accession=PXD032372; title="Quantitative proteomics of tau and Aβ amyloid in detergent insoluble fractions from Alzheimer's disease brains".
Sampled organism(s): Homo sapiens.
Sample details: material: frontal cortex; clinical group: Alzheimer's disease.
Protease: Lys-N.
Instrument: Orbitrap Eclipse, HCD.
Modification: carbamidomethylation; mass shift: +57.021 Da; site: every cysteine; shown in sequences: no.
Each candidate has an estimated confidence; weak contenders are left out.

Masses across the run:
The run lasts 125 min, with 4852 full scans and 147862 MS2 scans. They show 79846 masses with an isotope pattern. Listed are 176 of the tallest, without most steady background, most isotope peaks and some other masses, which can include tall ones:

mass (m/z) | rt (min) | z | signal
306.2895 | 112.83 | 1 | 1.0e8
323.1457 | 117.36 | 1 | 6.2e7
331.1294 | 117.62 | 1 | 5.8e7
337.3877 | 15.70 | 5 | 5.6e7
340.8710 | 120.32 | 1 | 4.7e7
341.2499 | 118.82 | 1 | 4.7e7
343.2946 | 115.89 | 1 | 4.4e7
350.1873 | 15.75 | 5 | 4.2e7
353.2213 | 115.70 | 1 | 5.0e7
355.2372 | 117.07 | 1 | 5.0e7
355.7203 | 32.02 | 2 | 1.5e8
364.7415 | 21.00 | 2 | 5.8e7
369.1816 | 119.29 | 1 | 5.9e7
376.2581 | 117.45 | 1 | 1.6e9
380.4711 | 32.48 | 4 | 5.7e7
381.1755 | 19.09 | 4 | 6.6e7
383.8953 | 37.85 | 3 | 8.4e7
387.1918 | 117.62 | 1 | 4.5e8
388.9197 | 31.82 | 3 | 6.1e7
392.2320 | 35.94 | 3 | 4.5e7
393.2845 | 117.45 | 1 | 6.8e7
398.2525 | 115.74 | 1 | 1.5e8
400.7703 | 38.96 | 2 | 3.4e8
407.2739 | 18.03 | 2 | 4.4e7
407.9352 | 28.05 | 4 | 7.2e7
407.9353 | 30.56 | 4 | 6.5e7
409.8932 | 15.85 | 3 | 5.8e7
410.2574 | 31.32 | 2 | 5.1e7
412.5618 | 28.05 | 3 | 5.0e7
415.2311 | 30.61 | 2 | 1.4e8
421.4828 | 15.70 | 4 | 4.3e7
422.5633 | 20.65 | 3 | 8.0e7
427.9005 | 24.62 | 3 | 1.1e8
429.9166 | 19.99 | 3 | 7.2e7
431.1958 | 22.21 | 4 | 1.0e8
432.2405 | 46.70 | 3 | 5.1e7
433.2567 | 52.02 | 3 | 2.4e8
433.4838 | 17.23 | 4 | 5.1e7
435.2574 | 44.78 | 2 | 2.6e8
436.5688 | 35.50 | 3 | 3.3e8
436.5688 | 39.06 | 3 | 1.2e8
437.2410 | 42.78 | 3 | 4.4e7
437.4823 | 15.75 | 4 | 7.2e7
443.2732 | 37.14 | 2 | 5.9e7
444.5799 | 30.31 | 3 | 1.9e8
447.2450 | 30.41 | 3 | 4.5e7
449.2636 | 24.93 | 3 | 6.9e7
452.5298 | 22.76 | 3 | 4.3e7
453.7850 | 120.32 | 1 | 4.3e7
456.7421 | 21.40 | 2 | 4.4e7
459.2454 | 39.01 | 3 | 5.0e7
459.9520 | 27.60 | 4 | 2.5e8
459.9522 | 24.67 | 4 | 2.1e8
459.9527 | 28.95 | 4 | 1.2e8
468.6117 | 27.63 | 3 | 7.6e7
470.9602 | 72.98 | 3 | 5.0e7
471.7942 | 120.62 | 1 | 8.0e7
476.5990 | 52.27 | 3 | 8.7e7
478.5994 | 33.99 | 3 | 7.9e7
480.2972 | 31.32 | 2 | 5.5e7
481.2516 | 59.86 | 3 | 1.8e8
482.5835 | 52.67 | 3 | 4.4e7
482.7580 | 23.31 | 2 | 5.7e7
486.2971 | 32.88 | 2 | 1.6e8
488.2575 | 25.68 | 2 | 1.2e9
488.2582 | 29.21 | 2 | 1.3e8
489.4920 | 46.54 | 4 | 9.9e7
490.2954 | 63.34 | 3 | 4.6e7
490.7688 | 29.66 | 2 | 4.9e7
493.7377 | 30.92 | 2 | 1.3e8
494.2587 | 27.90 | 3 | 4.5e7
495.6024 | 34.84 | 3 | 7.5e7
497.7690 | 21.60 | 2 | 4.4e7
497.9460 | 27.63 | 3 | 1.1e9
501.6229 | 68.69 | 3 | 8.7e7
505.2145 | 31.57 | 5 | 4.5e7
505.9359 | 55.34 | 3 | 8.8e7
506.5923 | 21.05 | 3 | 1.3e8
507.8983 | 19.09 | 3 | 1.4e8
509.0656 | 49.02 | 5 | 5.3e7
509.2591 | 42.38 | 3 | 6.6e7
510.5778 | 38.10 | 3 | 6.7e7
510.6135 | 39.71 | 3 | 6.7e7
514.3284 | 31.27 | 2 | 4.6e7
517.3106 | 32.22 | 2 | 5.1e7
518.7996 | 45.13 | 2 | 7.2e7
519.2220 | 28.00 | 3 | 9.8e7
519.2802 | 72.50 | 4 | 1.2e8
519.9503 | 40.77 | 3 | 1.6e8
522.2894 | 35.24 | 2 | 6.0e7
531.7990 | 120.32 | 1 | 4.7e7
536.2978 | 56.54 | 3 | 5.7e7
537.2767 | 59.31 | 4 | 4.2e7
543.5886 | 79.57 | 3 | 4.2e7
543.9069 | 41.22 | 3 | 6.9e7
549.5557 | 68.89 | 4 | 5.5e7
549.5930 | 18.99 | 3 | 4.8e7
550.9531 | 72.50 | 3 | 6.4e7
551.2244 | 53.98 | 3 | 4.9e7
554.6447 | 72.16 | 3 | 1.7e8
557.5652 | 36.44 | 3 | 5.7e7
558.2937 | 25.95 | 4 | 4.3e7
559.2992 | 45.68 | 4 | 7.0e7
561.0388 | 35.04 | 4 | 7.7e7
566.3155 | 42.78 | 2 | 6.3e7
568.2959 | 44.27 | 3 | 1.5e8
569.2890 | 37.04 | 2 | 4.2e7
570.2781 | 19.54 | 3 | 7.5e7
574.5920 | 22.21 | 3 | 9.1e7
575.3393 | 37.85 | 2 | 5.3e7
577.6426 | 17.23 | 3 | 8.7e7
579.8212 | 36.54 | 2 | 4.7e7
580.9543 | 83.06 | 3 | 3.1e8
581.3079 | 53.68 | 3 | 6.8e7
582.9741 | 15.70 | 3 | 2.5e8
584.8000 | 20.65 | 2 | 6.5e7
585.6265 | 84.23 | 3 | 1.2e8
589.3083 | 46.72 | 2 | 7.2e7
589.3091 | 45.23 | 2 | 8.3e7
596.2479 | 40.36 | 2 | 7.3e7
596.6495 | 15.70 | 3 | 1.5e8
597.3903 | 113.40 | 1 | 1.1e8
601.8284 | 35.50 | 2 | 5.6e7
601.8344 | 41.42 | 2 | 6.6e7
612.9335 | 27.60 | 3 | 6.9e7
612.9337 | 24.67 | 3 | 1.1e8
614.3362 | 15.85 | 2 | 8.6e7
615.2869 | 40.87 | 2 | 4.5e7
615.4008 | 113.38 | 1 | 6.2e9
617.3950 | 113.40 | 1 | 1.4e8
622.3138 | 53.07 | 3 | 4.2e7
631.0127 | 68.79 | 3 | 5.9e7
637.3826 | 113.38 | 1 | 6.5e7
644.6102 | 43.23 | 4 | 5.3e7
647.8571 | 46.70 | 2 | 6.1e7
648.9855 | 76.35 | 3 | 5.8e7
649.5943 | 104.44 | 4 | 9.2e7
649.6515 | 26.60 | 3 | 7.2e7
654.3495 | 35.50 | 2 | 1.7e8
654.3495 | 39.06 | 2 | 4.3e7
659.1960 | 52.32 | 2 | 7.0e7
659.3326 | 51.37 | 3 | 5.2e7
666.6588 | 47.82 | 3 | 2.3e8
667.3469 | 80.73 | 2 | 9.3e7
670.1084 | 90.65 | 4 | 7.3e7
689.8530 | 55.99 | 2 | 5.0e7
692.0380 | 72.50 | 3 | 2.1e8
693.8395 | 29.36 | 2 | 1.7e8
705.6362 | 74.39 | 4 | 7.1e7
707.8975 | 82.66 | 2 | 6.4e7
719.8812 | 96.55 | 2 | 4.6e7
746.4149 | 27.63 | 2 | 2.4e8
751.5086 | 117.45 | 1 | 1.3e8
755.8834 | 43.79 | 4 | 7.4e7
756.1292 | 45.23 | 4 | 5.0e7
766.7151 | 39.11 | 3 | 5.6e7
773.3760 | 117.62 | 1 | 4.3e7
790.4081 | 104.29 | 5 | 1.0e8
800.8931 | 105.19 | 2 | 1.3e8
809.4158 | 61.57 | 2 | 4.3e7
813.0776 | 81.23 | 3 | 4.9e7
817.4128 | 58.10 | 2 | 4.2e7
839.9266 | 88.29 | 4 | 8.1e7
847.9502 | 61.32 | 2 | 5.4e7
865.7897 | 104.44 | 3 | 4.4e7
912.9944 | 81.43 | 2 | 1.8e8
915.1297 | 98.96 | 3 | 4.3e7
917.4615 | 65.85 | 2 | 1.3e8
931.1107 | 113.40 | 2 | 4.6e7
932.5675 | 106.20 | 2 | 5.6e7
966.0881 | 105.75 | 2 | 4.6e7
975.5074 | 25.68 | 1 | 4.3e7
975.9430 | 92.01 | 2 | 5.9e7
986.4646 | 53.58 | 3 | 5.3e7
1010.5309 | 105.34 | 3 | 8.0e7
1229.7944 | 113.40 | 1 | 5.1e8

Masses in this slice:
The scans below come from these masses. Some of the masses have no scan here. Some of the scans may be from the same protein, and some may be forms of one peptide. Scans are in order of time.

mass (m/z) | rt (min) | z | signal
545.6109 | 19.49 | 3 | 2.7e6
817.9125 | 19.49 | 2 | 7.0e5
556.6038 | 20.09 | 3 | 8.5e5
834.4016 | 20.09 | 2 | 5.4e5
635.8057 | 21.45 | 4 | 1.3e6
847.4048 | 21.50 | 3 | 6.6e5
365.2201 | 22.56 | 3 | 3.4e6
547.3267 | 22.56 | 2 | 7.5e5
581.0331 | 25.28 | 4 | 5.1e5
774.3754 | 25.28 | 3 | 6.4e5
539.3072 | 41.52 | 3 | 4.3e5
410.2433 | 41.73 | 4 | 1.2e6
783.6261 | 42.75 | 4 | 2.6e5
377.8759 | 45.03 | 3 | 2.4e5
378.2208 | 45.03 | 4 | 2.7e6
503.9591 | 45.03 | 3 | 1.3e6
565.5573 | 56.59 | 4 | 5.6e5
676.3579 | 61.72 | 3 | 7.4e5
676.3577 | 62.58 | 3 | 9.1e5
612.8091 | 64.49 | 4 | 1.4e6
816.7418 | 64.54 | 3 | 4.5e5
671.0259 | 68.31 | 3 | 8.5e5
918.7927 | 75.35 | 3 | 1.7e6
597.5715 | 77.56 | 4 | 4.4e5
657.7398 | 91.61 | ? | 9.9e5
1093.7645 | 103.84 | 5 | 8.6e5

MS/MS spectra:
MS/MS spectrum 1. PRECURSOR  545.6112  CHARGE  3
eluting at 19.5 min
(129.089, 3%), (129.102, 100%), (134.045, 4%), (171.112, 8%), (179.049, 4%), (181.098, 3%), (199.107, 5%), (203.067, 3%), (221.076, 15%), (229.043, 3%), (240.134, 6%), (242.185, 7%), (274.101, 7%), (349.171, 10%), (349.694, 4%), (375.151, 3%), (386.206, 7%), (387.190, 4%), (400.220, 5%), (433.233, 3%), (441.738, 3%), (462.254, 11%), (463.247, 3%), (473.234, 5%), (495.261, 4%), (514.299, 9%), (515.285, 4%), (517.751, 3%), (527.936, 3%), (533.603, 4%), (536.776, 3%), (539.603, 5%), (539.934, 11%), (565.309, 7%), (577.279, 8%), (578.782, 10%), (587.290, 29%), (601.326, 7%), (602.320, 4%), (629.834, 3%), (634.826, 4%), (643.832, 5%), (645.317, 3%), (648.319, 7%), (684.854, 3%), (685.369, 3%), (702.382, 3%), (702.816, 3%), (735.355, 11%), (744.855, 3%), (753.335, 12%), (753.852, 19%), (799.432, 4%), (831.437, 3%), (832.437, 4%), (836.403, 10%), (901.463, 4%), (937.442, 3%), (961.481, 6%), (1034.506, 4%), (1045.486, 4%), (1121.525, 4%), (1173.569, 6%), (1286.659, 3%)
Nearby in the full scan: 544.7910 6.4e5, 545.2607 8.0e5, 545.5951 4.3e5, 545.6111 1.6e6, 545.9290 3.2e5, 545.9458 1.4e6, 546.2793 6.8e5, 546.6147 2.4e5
Match: KGAEKSPTTSADLKSD, 0.99
Assignments: y1 at 134.05; y2 at 221.08; y3 at 349.17; y4 at 462.25; y5 at 577.28; y6 at 648.32; y7 at 735.36; y8 at 836.40; y9 at 937.44; y10 at 1034.51; y10++ at 517.75; y11 at 1121.53; b4 at 386.21; b5 at 514.30; b6 at 601.33; b7++ at 349.69; b8 at 799.43; b8++ at 400.22; b12 at 1173.57; b12++ at 587.29; b13 at 1286.66; b13++ at 643.83; y2-H2O at 203.07; y15-H2O++ at 744.86; b3-NH3 at 240.13; b9-H2O++ at 441.74; b12-NH3++ at 578.78; b13-H2O++ at 634.83; p-H2O+++ at 539.60; p-NH3+++ at 539.93; internal-PT-CO at 171.11; internal-PT-H2O at 181.10; internal-PT at 199.11; internal-LK at 242.19; internal-SAD at 274.10; internal-TSAD at 375.15; internal-SPTT at 387.19

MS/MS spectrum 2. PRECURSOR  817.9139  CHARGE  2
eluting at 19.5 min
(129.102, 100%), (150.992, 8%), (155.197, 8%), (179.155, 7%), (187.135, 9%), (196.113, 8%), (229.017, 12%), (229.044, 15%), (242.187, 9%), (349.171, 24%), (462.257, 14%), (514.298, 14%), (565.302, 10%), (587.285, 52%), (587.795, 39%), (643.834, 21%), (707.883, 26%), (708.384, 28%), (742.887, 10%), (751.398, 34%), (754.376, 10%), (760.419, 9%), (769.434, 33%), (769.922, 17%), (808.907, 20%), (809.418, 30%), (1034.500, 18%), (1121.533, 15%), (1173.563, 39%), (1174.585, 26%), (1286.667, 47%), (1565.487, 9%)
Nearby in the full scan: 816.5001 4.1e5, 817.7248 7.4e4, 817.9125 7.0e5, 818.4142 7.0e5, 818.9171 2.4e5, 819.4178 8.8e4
Same neutral mass as scan 1, in a different charge state and at about the same time. Recurring here: that scan's b12, b12++, b13, b13++, y3, y4, y10 and y11.
Match: KGAEKSPTTSADLKSD, 0.90
Assignments: y3 at 349.17; y4 at 462.26; y10 at 1034.50; y11 at 1121.53; b5 at 514.30; b12 at 1173.56; b12++ at 587.29; b13 at 1286.67; b13++ at 643.83; b14++ at 707.88; b15++ at 751.40; b15-NH3++ at 742.89; p-H2O++ at 808.91; internal-LK at 242.19; b14++ iso1 at 708.38

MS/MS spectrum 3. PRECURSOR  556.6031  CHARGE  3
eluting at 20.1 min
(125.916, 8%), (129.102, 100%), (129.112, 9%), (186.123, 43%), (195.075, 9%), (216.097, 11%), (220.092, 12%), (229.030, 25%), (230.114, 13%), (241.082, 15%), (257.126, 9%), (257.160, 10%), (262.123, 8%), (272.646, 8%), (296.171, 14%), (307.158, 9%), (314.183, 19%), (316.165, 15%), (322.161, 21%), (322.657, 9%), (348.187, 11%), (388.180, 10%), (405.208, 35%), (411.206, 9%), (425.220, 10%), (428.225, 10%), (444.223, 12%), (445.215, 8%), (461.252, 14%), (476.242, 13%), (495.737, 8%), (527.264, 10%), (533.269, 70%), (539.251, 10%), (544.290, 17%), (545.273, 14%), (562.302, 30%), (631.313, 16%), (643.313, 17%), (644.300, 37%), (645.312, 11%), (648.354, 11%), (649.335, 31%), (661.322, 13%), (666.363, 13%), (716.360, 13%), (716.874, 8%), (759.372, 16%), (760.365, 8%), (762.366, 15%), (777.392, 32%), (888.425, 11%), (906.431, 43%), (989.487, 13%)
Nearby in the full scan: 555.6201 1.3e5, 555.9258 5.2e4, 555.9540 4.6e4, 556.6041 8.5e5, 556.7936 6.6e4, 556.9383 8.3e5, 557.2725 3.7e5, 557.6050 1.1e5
Match: KANFTSQETQGAGKNS, 0.99
Assignments: y2 at 220.09; y3 at 348.19; y4 at 405.21; y5 at 476.24; y6 at 533.27; y7 at 661.32; y8 at 762.37; b3 at 314.18; b4 at 461.25; b5 at 562.30; b6 at 649.34; b7 at 777.39; b8 at 906.43; y4-NH3 at 388.18; y5-NH3++ at 230.11; y7-H2O at 643.31; y7-NH3 at 644.30; y7-H2O++ at 322.16; y7-NH3++ at 322.66; b3-H2O at 296.17; b4-NH3 at 444.22; b5-H2O at 544.29; b5-NH3 at 545.27; b5-H2O++ at 272.65; b6-H2O at 631.31; b6-H2O++ at 316.17; b7-H2O at 759.37; b7-NH3 at 760.37; b8-H2O at 888.43; b8-NH3++ at 445.22; b9-H2O at 989.49; b9-NH3++ at 495.74; b14-NH3++ at 716.36; internal-GK at 186.12; internal-SQ at 216.10; internal-QGA at 257.13; internal-AGK at 257.16

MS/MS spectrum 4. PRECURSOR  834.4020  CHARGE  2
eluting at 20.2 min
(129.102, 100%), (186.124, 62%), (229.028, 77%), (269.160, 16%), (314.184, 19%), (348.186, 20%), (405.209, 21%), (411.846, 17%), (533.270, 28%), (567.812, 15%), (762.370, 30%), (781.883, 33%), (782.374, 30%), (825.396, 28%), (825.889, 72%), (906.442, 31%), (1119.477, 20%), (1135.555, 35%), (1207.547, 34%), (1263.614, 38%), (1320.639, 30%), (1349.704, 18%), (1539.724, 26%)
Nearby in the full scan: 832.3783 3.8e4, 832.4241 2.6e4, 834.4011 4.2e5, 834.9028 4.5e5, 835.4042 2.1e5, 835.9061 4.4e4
Same neutral mass as scan 3, in a different charge state and at about the same time. Shared peaks include scan 3's b3, b8, y3, y4, y6 and y8.
Match: KANFTSQETQGAGKNS, 0.99
Assignments: y3 at 348.19; y4 at 405.21; y6 at 533.27; y8 at 762.37; y12 at 1207.55; y15 at 1539.72; b3 at 314.18; b8 at 906.44; b10 at 1135.56; b12 at 1263.61; b13 at 1320.64; b15++ at 781.88; p-H2O++ at 825.40; p-NH3++ at 825.89; internal-GK at 186.12

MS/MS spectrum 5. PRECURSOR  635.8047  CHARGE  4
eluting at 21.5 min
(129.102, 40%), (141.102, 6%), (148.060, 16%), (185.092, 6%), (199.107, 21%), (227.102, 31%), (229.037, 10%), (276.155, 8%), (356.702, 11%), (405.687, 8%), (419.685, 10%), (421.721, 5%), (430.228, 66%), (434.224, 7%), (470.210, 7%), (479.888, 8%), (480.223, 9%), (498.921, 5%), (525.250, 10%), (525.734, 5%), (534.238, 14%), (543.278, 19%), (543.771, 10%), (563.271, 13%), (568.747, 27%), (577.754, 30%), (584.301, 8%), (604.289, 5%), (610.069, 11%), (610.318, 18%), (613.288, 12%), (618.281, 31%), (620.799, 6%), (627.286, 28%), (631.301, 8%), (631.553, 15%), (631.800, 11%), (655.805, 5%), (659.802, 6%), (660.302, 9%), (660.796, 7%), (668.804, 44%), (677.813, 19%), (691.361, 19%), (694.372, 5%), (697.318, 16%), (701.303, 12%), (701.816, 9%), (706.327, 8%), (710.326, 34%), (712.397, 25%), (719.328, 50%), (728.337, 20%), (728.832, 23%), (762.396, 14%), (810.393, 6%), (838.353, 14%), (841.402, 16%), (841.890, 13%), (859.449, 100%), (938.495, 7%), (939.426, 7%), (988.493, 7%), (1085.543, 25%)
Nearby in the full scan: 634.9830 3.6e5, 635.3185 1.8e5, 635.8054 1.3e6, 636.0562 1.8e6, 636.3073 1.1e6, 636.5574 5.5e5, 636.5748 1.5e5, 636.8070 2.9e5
Match: KGCNPSGHTQSVTTPEPAKEGTKE, 0.99
Assignments: y1 at 148.06; y2 at 276.16; y4 at 434.22; y5 at 563.27; y6 at 691.36; y7 at 762.40; y8 at 859.45; y8++ at 430.23; y9 at 988.49; y10 at 1085.54; y10++ at 543.28; b7 at 701.30; b8 at 838.35; b8++ at 419.69; b9++ at 470.21; b10++ at 534.24; b11++ at 577.75; b12++ at 627.29; b13++ at 677.81; b14++ at 728.34; y8-NH3++ at 421.72; b11-H2O++ at 568.75; b12-H2O++ at 618.28; b13-H2O++ at 668.80; b14-H2O++ at 719.33; p-H2O++++ at 631.30; p-NH3++++ at 631.55; internal-PS at 185.09; internal-TP at 199.11; internal-PE at 227.10; internal-PSGHT at 480.22; internal-PAKEGT at 584.30; p-NH3++++ iso1 at 631.80; b14++ iso1 at 728.83

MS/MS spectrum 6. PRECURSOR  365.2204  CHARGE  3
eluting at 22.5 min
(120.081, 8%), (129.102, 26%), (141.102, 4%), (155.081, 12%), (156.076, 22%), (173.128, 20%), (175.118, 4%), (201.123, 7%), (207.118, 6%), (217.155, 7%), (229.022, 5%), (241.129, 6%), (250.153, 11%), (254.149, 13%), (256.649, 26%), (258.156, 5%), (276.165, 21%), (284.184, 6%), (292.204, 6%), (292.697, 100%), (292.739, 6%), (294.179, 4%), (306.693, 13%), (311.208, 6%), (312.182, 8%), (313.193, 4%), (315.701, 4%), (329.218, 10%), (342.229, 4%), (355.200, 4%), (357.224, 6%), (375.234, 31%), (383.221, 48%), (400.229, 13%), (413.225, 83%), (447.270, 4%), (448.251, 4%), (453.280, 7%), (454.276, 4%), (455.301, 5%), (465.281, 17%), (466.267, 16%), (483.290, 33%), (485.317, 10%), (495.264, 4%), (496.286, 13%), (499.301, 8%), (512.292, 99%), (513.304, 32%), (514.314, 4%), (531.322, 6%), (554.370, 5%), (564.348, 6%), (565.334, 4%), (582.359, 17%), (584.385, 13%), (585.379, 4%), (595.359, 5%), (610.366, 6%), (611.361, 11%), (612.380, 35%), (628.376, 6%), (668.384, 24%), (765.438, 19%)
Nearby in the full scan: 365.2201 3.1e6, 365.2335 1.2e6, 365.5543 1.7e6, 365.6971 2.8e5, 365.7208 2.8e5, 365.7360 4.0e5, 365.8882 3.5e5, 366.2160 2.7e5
Match: KSLPGVVTRH, 0.99
Assignments: y1 at 156.08; y2 at 312.18; y3 at 413.23; y3++ at 207.12; y4 at 512.29; y4++ at 256.65; y5 at 611.36; y6 at 668.38; y7 at 765.44; y7++ at 383.22; b3 at 329.22; b5 at 483.29; b6 at 582.36; y4-NH3 at 495.26; b3-H2O at 311.21; b5-H2O at 465.28; b5-NH3 at 466.27; b6-H2O at 564.35; b6-NH3 at 565.33; internal-PG at 155.08; internal-SL-CO at 173.13; internal-SL at 201.12; internal-PGV at 254.15; internal-TR at 258.16; internal-SLPG at 355.20; internal-VTR at 357.22; internal-PGVVTR at 610.37

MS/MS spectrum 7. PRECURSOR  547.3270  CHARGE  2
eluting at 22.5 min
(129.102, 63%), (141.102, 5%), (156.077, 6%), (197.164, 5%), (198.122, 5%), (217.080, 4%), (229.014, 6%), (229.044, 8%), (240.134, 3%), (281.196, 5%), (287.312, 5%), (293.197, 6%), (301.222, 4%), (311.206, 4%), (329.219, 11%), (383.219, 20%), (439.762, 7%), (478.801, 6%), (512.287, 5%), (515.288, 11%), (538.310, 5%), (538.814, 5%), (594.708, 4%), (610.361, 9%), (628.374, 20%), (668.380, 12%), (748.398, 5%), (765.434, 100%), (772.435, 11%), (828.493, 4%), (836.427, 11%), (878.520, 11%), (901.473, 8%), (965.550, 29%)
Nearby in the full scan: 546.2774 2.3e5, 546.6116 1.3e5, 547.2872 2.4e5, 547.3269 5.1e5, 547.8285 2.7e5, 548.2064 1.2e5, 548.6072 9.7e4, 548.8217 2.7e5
Same neutral mass as scan 6, in a different charge state and at about the same time. The peaks in common include scan 6's b3, y1, y4, y6, y7 and y7++.
Match: KSLPGVVTRH, 0.99
Assignments: y1 at 156.08; y4 at 512.29; y6 at 668.38; y7 at 765.43; y7++ at 383.22; y8 at 878.52; y8++ at 439.76; y9 at 965.55; b3 at 329.22; y7-NH3 at 748.40; b2-H2O at 198.12; b3-H2O at 311.21; a3 at 301.22; p-NH3++ at 538.81; internal-PGVVTR at 610.36

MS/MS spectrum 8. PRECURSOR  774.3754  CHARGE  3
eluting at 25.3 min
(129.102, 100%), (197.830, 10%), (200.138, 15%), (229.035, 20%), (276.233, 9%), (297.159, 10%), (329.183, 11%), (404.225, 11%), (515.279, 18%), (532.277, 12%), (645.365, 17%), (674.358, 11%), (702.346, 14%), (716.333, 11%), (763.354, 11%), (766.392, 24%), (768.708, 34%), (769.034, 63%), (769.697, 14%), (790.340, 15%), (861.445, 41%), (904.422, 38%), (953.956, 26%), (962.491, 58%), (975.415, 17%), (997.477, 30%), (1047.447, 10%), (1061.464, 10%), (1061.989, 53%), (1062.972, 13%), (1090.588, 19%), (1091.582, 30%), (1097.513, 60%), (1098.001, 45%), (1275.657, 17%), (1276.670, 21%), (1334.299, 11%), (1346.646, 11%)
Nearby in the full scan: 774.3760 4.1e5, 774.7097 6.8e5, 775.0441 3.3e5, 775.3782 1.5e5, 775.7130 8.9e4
Match: KAESVCDGQAGQKTSEIQARGT, 0.99
Assignments: y4 at 404.23; y5 at 532.28; y6 at 645.37; y8 at 861.45; y9 at 962.49; y10 at 1090.59; y12 at 1275.66; y15++ at 766.39; b2 at 200.14; b3 at 329.18; b5 at 515.28; b7 at 790.34; b9 at 975.42; p-NH3+++ at 768.71; y12 iso1 at 1276.67

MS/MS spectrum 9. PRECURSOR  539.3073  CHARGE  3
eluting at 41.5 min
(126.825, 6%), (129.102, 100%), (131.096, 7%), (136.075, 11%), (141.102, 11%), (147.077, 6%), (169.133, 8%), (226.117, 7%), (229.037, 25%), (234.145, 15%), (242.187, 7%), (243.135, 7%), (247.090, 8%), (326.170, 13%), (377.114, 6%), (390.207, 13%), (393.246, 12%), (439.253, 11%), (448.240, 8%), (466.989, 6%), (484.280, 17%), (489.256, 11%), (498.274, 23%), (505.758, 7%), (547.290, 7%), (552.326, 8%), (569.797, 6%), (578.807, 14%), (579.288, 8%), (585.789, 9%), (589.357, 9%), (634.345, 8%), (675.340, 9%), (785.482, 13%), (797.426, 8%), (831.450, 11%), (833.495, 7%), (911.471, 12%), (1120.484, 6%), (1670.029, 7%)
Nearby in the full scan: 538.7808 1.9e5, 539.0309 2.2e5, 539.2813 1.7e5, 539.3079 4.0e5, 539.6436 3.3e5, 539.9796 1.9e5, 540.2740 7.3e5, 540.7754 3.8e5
Match: KKVVCESPVEIIKS, 0.90
Assignments: y2 at 234.15; y5 at 589.36; y7 at 785.48; y7++ at 393.25; b2++ at 129.10; b7 at 831.45; b10++ at 578.81; b8-NH3 at 911.47; b10-H2O++ at 569.80; internal-PVE at 326.17; internal-CES at 377.11

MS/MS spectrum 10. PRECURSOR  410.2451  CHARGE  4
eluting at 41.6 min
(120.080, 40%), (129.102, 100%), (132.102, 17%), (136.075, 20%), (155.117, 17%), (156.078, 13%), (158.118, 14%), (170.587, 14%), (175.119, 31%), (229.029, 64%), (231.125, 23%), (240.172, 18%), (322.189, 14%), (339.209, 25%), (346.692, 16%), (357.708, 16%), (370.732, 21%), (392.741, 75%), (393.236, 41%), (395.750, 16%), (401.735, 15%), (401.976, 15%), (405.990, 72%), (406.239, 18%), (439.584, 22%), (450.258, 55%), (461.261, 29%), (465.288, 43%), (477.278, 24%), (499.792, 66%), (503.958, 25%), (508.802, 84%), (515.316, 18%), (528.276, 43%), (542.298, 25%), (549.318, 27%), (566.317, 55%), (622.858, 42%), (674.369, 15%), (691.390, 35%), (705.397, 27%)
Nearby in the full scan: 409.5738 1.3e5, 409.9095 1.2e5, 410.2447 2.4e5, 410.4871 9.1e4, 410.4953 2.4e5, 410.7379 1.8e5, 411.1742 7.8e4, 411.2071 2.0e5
Match: KKHLDSPRLGLAFR, 0.99
Assignments: y1 at 175.12; y2 at 322.19; y8++ at 465.29; y9++ at 508.80; y10++ at 566.32; y11++ at 622.86; y12++ at 691.39; y12+++ at 461.26; y13+++ at 503.96; b2++ at 129.10; y9-H2O++ at 499.79; b2-NH3 at 240.17; b6-NH3++ at 346.69; p-NH3++++ at 405.99; imm. F at 120.08; p-NH3++++ iso1 at 406.24

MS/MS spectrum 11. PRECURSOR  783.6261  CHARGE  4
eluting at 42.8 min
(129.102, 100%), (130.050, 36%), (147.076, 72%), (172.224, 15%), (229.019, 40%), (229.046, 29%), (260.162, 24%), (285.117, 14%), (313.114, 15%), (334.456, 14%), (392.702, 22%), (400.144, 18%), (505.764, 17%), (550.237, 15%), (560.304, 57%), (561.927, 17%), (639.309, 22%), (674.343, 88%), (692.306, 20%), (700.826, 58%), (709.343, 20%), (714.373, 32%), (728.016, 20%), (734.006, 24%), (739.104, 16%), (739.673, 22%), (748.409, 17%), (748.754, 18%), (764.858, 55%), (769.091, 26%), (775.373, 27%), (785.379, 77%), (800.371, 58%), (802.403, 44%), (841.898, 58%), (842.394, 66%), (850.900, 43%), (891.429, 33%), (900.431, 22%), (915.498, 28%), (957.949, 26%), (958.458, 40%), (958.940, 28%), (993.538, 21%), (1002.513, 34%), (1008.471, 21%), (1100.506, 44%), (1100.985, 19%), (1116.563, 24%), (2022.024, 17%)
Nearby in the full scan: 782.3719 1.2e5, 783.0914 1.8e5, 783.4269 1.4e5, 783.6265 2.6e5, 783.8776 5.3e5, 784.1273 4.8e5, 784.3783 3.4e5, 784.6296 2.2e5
Match: KQEAKEPAQCTEQATVDTNSLQNGDKLQ, 0.99
Assignments: y1 at 147.08; y2 at 260.16; y5 at 560.30; y6 at 674.34; y7 at 802.40; y8 at 915.50; y9 at 1002.51; y10 at 1116.56; b6 at 714.37; b9++ at 505.76; b12++ at 700.83; b13++ at 764.86; b14++ at 800.37; b15++ at 850.90; b16++ at 900.43; b17++ at 957.95; b18++ at 1008.47; b20+++ at 739.67; y1-NH3 at 130.05; y7-NH3 at 785.38; y7-H2O++ at 392.70; b12-NH3++ at 692.31; b15-H2O++ at 841.90; b15-NH3++ at 842.39; b16-H2O++ at 891.43; b20-NH3++ at 1100.51; b17++ iso1 at 958.46

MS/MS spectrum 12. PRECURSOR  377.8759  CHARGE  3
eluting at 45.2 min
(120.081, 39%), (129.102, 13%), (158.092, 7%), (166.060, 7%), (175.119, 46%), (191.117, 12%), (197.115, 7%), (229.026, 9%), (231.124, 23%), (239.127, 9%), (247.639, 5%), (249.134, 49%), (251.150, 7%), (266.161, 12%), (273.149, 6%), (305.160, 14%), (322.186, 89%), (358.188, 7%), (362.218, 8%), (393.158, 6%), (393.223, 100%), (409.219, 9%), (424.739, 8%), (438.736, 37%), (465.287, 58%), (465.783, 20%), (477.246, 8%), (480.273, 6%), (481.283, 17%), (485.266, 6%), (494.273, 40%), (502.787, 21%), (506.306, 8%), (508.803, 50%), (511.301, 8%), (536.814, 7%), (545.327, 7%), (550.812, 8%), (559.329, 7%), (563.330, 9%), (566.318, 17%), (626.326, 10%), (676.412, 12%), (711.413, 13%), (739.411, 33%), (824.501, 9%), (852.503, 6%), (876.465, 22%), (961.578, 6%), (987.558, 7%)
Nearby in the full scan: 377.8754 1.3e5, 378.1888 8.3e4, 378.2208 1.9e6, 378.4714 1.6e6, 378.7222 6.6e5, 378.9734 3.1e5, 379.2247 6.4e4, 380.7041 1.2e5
Compared with scan 10, the neutral mass is about 506.35 Da lighter. The peaks in common include that scan's y1, y2, y8++ and y9++.
Match: DSPRLGLAFR, 0.90
Assignments: y1 at 175.12; y2 at 322.19; y3 at 393.22; y3++ at 197.12; y4 at 506.31; y5 at 563.33; y6 at 676.41; y8++ at 465.29; y9++ at 508.80; b6 at 626.33; b7 at 739.41; y1-NH3 at 158.09; y2-NH3 at 305.16; a7 at 711.41; p++ at 566.32; imm. F at 120.08

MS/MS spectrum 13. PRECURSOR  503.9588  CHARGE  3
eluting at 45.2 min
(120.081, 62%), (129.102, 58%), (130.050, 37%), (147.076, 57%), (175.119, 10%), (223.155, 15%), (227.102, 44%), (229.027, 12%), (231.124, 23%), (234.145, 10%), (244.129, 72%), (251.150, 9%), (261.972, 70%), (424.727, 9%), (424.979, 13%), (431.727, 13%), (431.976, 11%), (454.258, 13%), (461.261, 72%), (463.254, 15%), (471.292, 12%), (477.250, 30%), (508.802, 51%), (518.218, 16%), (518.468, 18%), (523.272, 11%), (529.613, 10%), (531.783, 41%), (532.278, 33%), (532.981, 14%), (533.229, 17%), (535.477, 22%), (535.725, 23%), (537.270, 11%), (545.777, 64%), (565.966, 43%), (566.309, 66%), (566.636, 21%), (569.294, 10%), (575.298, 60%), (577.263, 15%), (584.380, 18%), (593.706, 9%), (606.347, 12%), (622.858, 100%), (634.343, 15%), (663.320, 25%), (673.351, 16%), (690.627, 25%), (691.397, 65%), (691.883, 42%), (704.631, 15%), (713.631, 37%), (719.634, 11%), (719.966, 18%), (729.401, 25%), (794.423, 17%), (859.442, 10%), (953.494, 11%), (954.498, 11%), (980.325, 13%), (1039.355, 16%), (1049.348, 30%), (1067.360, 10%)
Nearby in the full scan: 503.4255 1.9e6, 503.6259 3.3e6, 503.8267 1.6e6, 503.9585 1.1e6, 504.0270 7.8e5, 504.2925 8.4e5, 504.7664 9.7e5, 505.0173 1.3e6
Compared with scan 10, this peptide measures about 128.10 Da lighter. Recurring here: that scan's y1, y9++, y10++, y11++, y12++ and y12+++.
Match: KHLDSPRLGLAFR, 0.90
Assignments: y1 at 175.12; y9++ at 508.80; y10++ at 566.31; y11++ at 622.86; y12++ at 691.40; y12+++ at 461.26; b4-NH3 at 477.25; imm. F at 120.08

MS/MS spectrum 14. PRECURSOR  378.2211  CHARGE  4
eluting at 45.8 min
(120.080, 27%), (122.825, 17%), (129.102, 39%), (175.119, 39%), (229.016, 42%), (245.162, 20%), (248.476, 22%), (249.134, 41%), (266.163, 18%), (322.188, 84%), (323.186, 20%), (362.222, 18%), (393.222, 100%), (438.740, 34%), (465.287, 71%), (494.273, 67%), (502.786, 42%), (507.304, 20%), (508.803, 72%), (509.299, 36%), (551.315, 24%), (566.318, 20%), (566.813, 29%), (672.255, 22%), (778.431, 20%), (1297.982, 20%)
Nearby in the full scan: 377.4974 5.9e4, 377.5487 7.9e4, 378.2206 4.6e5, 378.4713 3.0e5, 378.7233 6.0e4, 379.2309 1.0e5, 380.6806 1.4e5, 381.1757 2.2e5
Same neutral mass as scan 13, at another charge. Shared peaks include that scan's y1, y9++ and y10++.
Match: KHLDSPRLGLAFR, 0.99
Assignments: y1 at 175.12; y2 at 322.19; y3 at 393.22; y8++ at 465.29; y9++ at 508.80; y10++ at 566.32; b2 at 266.16; b4 at 494.27; b9++ at 502.79; b2-NH3 at 249.13; b3-NH3 at 362.22; imm. F at 120.08

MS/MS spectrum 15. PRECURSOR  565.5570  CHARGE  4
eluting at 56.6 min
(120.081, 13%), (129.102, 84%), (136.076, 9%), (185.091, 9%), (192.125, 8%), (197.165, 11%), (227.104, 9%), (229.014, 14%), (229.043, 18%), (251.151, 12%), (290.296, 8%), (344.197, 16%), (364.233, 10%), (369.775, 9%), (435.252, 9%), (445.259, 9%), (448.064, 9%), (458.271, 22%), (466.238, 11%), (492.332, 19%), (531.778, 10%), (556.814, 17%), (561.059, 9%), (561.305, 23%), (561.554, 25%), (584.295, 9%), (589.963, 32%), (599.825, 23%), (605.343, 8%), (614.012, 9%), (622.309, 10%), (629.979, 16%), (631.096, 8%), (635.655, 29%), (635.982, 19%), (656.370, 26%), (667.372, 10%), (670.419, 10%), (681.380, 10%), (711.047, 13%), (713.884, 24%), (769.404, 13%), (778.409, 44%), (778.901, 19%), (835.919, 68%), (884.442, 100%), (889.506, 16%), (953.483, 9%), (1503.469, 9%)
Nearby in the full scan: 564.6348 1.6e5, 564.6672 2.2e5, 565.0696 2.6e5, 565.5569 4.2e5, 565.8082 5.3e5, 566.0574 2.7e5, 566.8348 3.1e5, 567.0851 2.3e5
Match: KLIHPDEDISLEERRAQLP, 0.99
Assignments: y7++ at 435.25; y10++ at 599.83; y11++ at 656.37; y12++ at 713.88; y13++ at 778.41; y14++ at 835.92; y15++ at 884.44; y15+++ at 589.96; y16+++ at 635.66; y18+++ at 711.05; b4 at 492.33; y13-H2O++ at 769.40; b6-NH3++ at 344.20; b8-NH3++ at 466.24; p-H2O++++ at 561.06; p-NH3++++ at 561.31; internal-IH at 251.15; internal-LIH at 364.23; p-NH3++++ iso1 at 561.55

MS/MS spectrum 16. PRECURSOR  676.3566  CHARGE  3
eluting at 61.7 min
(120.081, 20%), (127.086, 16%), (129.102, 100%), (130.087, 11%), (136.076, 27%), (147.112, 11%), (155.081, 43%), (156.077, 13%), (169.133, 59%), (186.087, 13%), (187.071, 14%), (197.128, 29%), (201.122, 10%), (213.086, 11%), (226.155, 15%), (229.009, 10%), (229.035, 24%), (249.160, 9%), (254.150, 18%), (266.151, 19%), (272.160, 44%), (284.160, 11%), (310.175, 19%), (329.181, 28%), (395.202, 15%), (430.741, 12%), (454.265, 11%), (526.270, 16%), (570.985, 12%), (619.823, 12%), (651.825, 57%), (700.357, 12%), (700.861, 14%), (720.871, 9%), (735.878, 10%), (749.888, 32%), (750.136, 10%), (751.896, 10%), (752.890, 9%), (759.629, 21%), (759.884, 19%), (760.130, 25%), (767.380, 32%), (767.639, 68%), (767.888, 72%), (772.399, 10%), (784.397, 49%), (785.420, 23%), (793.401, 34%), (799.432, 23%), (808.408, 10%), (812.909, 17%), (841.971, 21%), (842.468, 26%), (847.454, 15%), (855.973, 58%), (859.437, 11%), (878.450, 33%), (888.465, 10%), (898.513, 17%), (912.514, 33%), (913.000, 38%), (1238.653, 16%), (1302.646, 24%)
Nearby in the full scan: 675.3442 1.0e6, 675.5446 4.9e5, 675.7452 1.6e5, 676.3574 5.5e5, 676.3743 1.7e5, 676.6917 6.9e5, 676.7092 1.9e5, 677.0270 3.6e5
Match: KRM(+15.99)LDAQVQTDPVSIGPVG, 0.90
Assignments: y3 at 272.16; y4 at 329.18; b7 at 859.44; b11 at 1302.65; b11++ at 651.83; b12++ at 700.36; b13++ at 749.89; b14++ at 793.40; b16++ at 878.45; y3-H2O at 254.15; b14-H2O++ at 784.40; internal-PVS-H2O at 266.15; internal-PVS at 284.16; internal-PVSIG at 454.27; b12++ iso1 at 700.86

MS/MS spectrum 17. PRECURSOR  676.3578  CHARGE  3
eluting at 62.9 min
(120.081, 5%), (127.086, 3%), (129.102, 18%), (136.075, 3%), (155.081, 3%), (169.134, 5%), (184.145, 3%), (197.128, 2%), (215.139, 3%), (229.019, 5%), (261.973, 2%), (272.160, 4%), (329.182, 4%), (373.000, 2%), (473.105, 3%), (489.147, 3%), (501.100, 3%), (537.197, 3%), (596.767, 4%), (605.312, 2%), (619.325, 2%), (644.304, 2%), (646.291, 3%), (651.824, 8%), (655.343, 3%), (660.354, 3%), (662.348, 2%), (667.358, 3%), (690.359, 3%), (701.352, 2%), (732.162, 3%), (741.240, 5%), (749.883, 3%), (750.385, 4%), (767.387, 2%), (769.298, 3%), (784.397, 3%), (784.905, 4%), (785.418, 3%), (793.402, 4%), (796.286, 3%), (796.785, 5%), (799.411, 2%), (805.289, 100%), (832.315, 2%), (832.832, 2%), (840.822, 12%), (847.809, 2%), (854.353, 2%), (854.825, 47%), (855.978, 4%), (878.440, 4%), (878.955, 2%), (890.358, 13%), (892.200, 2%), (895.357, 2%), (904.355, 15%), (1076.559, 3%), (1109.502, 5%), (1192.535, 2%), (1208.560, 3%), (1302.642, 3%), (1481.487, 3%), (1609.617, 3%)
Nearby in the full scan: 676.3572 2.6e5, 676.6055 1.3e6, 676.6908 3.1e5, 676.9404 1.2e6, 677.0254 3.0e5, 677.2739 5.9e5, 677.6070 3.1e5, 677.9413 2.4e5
The same precursor as scan 16. The peaks in common include that scan's b11, b11++, b13++, b14++, b16++, y3 and y4.
Match: KRM(+15.99)LDAQVQTDPVSIGPVG, 0.90
Assignments: y3 at 272.16; y4 at 329.18; b5 at 660.35; b11 at 1302.64; b11++ at 651.82; b13++ at 749.88; b14++ at 793.40; b16++ at 878.44; b14-H2O++ at 784.40; b13++ iso1 at 750.39; b14-H2O++ iso1 at 784.91

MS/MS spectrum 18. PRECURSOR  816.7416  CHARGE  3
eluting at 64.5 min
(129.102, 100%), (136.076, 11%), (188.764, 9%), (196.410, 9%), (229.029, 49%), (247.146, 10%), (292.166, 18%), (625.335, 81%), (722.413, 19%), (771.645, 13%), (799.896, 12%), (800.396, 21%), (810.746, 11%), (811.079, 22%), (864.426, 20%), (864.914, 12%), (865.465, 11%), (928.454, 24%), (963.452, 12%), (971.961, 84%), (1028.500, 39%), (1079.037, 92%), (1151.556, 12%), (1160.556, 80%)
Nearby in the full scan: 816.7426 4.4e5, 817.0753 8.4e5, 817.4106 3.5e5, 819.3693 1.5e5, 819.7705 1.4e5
Match: KYTISQEAYDQRQDTVRSFL, 0.90
Assignments: y6 at 722.41; y10++ at 625.34; y13++ at 799.90; y14++ at 864.43; y15++ at 928.45; y16++ at 971.96; y17++ at 1028.50; y18++ at 1079.04; y19++ at 1160.56; b2 at 292.17; y16-NH3++ at 963.45; y19-H2O++ at 1151.56; p-H2O+++ at 810.75; p-NH3+++ at 811.08; imm. Y at 136.08; y13++ iso1 at 800.40

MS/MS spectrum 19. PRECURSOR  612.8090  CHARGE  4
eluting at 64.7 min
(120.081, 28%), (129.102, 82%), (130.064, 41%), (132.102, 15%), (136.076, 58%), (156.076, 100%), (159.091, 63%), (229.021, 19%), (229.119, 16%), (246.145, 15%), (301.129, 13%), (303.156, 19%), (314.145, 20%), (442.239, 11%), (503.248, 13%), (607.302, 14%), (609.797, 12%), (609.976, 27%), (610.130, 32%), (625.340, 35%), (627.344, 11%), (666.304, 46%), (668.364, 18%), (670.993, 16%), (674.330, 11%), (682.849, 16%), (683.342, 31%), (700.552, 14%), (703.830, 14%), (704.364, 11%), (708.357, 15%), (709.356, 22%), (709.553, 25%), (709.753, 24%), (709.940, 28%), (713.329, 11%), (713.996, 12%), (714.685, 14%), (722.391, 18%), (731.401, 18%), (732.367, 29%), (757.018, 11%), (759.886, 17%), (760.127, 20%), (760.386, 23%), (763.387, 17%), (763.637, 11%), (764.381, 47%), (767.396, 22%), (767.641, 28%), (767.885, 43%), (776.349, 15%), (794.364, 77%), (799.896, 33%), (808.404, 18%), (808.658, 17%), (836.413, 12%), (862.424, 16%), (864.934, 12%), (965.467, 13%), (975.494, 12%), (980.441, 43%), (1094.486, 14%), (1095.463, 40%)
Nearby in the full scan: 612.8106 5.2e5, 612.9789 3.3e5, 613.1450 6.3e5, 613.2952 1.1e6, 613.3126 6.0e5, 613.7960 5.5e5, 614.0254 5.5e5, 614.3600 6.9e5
Match: KYTISQEAYDQRQDTVRSFL, 0.90
Assignments: y1 at 132.10; y10++ at 625.34; y11++ at 682.85; y12++ at 764.38; y13++ at 799.90; y11-NH3++ at 674.33; b6-NH3 at 704.36; imm. F at 120.08; imm. Y at 136.08

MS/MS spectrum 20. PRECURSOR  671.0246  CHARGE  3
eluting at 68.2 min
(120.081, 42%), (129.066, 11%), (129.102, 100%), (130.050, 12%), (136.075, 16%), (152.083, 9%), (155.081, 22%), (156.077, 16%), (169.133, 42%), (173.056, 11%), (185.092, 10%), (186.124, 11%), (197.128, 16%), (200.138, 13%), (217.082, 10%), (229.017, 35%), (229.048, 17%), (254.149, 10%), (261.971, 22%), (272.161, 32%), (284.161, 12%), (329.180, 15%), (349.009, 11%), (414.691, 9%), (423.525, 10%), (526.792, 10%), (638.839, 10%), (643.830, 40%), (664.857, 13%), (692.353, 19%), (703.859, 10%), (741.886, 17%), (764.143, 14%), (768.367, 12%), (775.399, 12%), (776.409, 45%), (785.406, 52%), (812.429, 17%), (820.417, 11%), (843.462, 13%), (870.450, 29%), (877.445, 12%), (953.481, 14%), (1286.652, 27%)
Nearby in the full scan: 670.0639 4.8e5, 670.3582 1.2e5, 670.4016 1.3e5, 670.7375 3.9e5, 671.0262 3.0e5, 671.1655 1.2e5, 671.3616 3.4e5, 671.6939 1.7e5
Relative to scan 16, the neutral mass is about 16.00 Da lighter. The peaks in common include that scan's y3 and y4. Shifted by that mass, divided by the ion's charge: scan 16's b11 to 1286.65, b11++ to 643.83, b12++ to 692.35, b13++ to 741.89, b14++ to 785.41.
Match: KRMLDAQVQTDPVSIGPVG, 0.90
Assignments: y3 at 272.16; y4 at 329.18; b7 at 843.46; b11 at 1286.65; b11++ at 643.83; b12++ at 692.35; b13++ at 741.89; b14++ at 785.41; b16++ at 870.45; y3-H2O at 254.15; b9-H2O++ at 526.79; b14-H2O++ at 776.41; internal-PVS at 284.16

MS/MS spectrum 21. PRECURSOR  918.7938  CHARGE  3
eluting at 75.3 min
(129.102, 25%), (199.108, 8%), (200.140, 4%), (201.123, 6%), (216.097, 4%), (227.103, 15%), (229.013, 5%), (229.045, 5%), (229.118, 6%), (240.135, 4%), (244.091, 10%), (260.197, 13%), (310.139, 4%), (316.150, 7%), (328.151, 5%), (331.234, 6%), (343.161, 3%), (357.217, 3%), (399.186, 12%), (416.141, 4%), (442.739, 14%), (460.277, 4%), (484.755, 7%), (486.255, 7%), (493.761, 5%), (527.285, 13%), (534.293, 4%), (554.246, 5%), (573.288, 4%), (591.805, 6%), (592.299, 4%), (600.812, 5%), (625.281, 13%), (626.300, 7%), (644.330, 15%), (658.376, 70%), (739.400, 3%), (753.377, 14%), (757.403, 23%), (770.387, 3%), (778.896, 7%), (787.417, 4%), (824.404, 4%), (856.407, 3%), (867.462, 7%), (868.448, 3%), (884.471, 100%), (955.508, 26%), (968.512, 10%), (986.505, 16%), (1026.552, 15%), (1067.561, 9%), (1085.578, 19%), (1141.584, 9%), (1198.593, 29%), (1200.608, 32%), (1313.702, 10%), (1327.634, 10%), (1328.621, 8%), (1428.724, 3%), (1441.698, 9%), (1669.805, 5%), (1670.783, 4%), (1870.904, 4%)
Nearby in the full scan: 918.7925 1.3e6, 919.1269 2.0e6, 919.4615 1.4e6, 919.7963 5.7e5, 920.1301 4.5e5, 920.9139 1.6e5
Match: KEVESALQTVDLNEGDAAPEPTEAKL, 0.99
Assignments: y2 at 260.20; y3 at 331.23; y4 at 460.28; y6 at 658.38; y7 at 787.42; y8 at 884.47; y8++ at 442.74; y9 at 955.51; y10 at 1026.55; y11 at 1141.58; y12 at 1198.59; y13 at 1327.63; y14 at 1441.70; y16 at 1669.81; b3 at 357.22; b4 at 486.26; b5 at 573.29; b6 at 644.33; b7 at 757.40; b9 at 986.51; b9++ at 493.76; b10 at 1085.58; b11 at 1200.61; b11++ at 600.81; b12 at 1313.70; b14++ at 778.90; b18 at 1870.90; y7-NH3 at 770.39; b2-H2O at 240.14; b7-H2O at 739.40; b8-H2O at 867.46; b8-NH3 at 868.45; b9-H2O at 968.51; b9-H2O++ at 484.76; b10-H2O at 1067.56; b10-H2O++ at 534.29; b11-H2O++ at 591.81; b11-NH3++ at 592.30; b16-NH3++ at 856.41; internal-PT at 199.11; internal-AK at 200.14; internal-TV at 201.12; internal-NE-CO at 216.10; internal-PE at 227.10; internal-EV at 229.12; internal-NE at 244.09; internal-EPT-H2O at 310.14; internal-VES at 316.15; internal-EPT at 328.15; internal-DLN at 343.16; internal-PTEA at 399.19; internal-NEGD at 416.14; internal-PTEAK at 527.29; internal-PEPTE at 554.25; internal-PEPTEA at 625.28

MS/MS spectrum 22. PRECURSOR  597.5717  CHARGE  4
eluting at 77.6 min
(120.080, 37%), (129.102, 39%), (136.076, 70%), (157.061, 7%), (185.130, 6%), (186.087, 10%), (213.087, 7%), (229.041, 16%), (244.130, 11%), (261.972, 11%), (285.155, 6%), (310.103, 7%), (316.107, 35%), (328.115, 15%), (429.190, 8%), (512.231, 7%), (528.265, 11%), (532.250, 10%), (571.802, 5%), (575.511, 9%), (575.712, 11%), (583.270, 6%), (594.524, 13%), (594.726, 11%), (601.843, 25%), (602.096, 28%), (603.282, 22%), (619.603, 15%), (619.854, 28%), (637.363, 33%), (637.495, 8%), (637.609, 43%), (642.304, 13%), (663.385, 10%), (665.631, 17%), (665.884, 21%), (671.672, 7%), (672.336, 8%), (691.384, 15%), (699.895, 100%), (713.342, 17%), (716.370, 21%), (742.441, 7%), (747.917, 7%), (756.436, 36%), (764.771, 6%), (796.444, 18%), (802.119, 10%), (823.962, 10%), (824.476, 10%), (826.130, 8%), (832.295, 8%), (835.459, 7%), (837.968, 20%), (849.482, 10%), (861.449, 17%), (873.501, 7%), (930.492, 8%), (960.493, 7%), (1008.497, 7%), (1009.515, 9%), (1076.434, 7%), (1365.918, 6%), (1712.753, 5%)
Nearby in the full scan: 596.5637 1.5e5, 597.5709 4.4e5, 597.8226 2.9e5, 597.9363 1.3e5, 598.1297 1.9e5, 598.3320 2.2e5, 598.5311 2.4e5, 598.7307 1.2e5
Match: KSRNNILRTSLDLYANVIHC, 0.90
Assignments: y2 at 316.11; y3 at 429.19; y4 at 528.27; y5 at 642.30; y6 at 713.34; b12++ at 699.90; b13++ at 756.44; b14++ at 837.97; b18+++ at 691.38; b13-NH3++ at 747.92; internal-ANV at 285.16; imm. Y at 136.08

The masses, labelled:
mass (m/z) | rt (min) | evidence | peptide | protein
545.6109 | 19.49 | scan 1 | KGAEKSPTTSADLKSD | BCAS1
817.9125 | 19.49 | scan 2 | KGAEKSPTTSADLKSD | BCAS1
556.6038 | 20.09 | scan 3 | KANFTSQETQGAGKNS | BCAS1 (or a close relative)
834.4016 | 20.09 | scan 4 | KANFTSQETQGAGKNS | BCAS1 (or a close relative)
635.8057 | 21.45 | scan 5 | KGCNPSGHTQSVTTPEPAKEGTKE | BCAS1 (or a close relative)
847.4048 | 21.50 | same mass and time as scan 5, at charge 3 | KGCNPSGHTQSVTTPEPAKEGTKE | BCAS1 (or a close relative)
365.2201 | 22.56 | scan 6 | KSLPGVVTRH | IDH3G
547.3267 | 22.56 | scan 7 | KSLPGVVTRH | IDH3G
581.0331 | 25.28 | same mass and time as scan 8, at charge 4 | KAESVCDGQAGQKTSEIQARGT | BCAS1
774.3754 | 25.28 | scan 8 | KAESVCDGQAGQKTSEIQARGT | BCAS1
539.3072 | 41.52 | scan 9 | KKVVCESPVEIIKS | BCAS1
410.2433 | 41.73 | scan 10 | KKHLDSPRLGLAFR | BCAS1
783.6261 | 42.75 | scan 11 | KQEAKEPAQCTEQATVDTNSLQNGDKLQ | BCAS1 (or a close relative)
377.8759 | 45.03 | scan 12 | DSPRLGLAFR | BCAS1
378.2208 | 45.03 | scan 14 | KHLDSPRLGLAFR | BCAS1
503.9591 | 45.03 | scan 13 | KHLDSPRLGLAFR | BCAS1
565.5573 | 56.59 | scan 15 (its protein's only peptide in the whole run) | KLIHPDEDISLEERRAQLP | ZNF207 (rests on one peptide)
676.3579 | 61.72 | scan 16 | KRM(+15.99)LDAQVQTDPVSIGPVG | BCAS1 (or a close relative)
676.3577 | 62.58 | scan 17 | KRM(+15.99)LDAQVQTDPVSIGPVG | BCAS1 (or a close relative)
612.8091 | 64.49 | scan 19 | KYTISQEAYDQRQDTVRSFL | TBCB
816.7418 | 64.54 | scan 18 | KYTISQEAYDQRQDTVRSFL | TBCB
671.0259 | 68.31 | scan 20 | KRMLDAQVQTDPVSIGPVG | BCAS1 (or a close relative)
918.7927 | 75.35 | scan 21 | KEVESALQTVDLNEGDAAPEPTEAKL | BCAS1 (or a close relative)
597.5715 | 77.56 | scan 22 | KSRNNILRTSLDLYANVIHC | IDH3G
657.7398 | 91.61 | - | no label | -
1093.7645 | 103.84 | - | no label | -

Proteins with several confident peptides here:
- Scans 1, 2, 3, 4, 5, 8, 9, 10, 11, 12, 13, 14, 16, 17, 20 and 21: 11 peptides of Isoform 2 of Breast carcinoma-amplified sequence 1 (BCAS1, O75363-2). These scans cover residues 312-333, 335-348, 354-409, 424-463, 525-552 and 572-590 of its 614 residues. 5 of the peptides could also come from a close relative.
- Scans 6, 7 and 22: 2 peptides of Isocitrate dehydrogenase [NAD] subunit gamma, mitochondrial (IDH3G, P51553). These scans cover residues 129-158 of its 393 residues.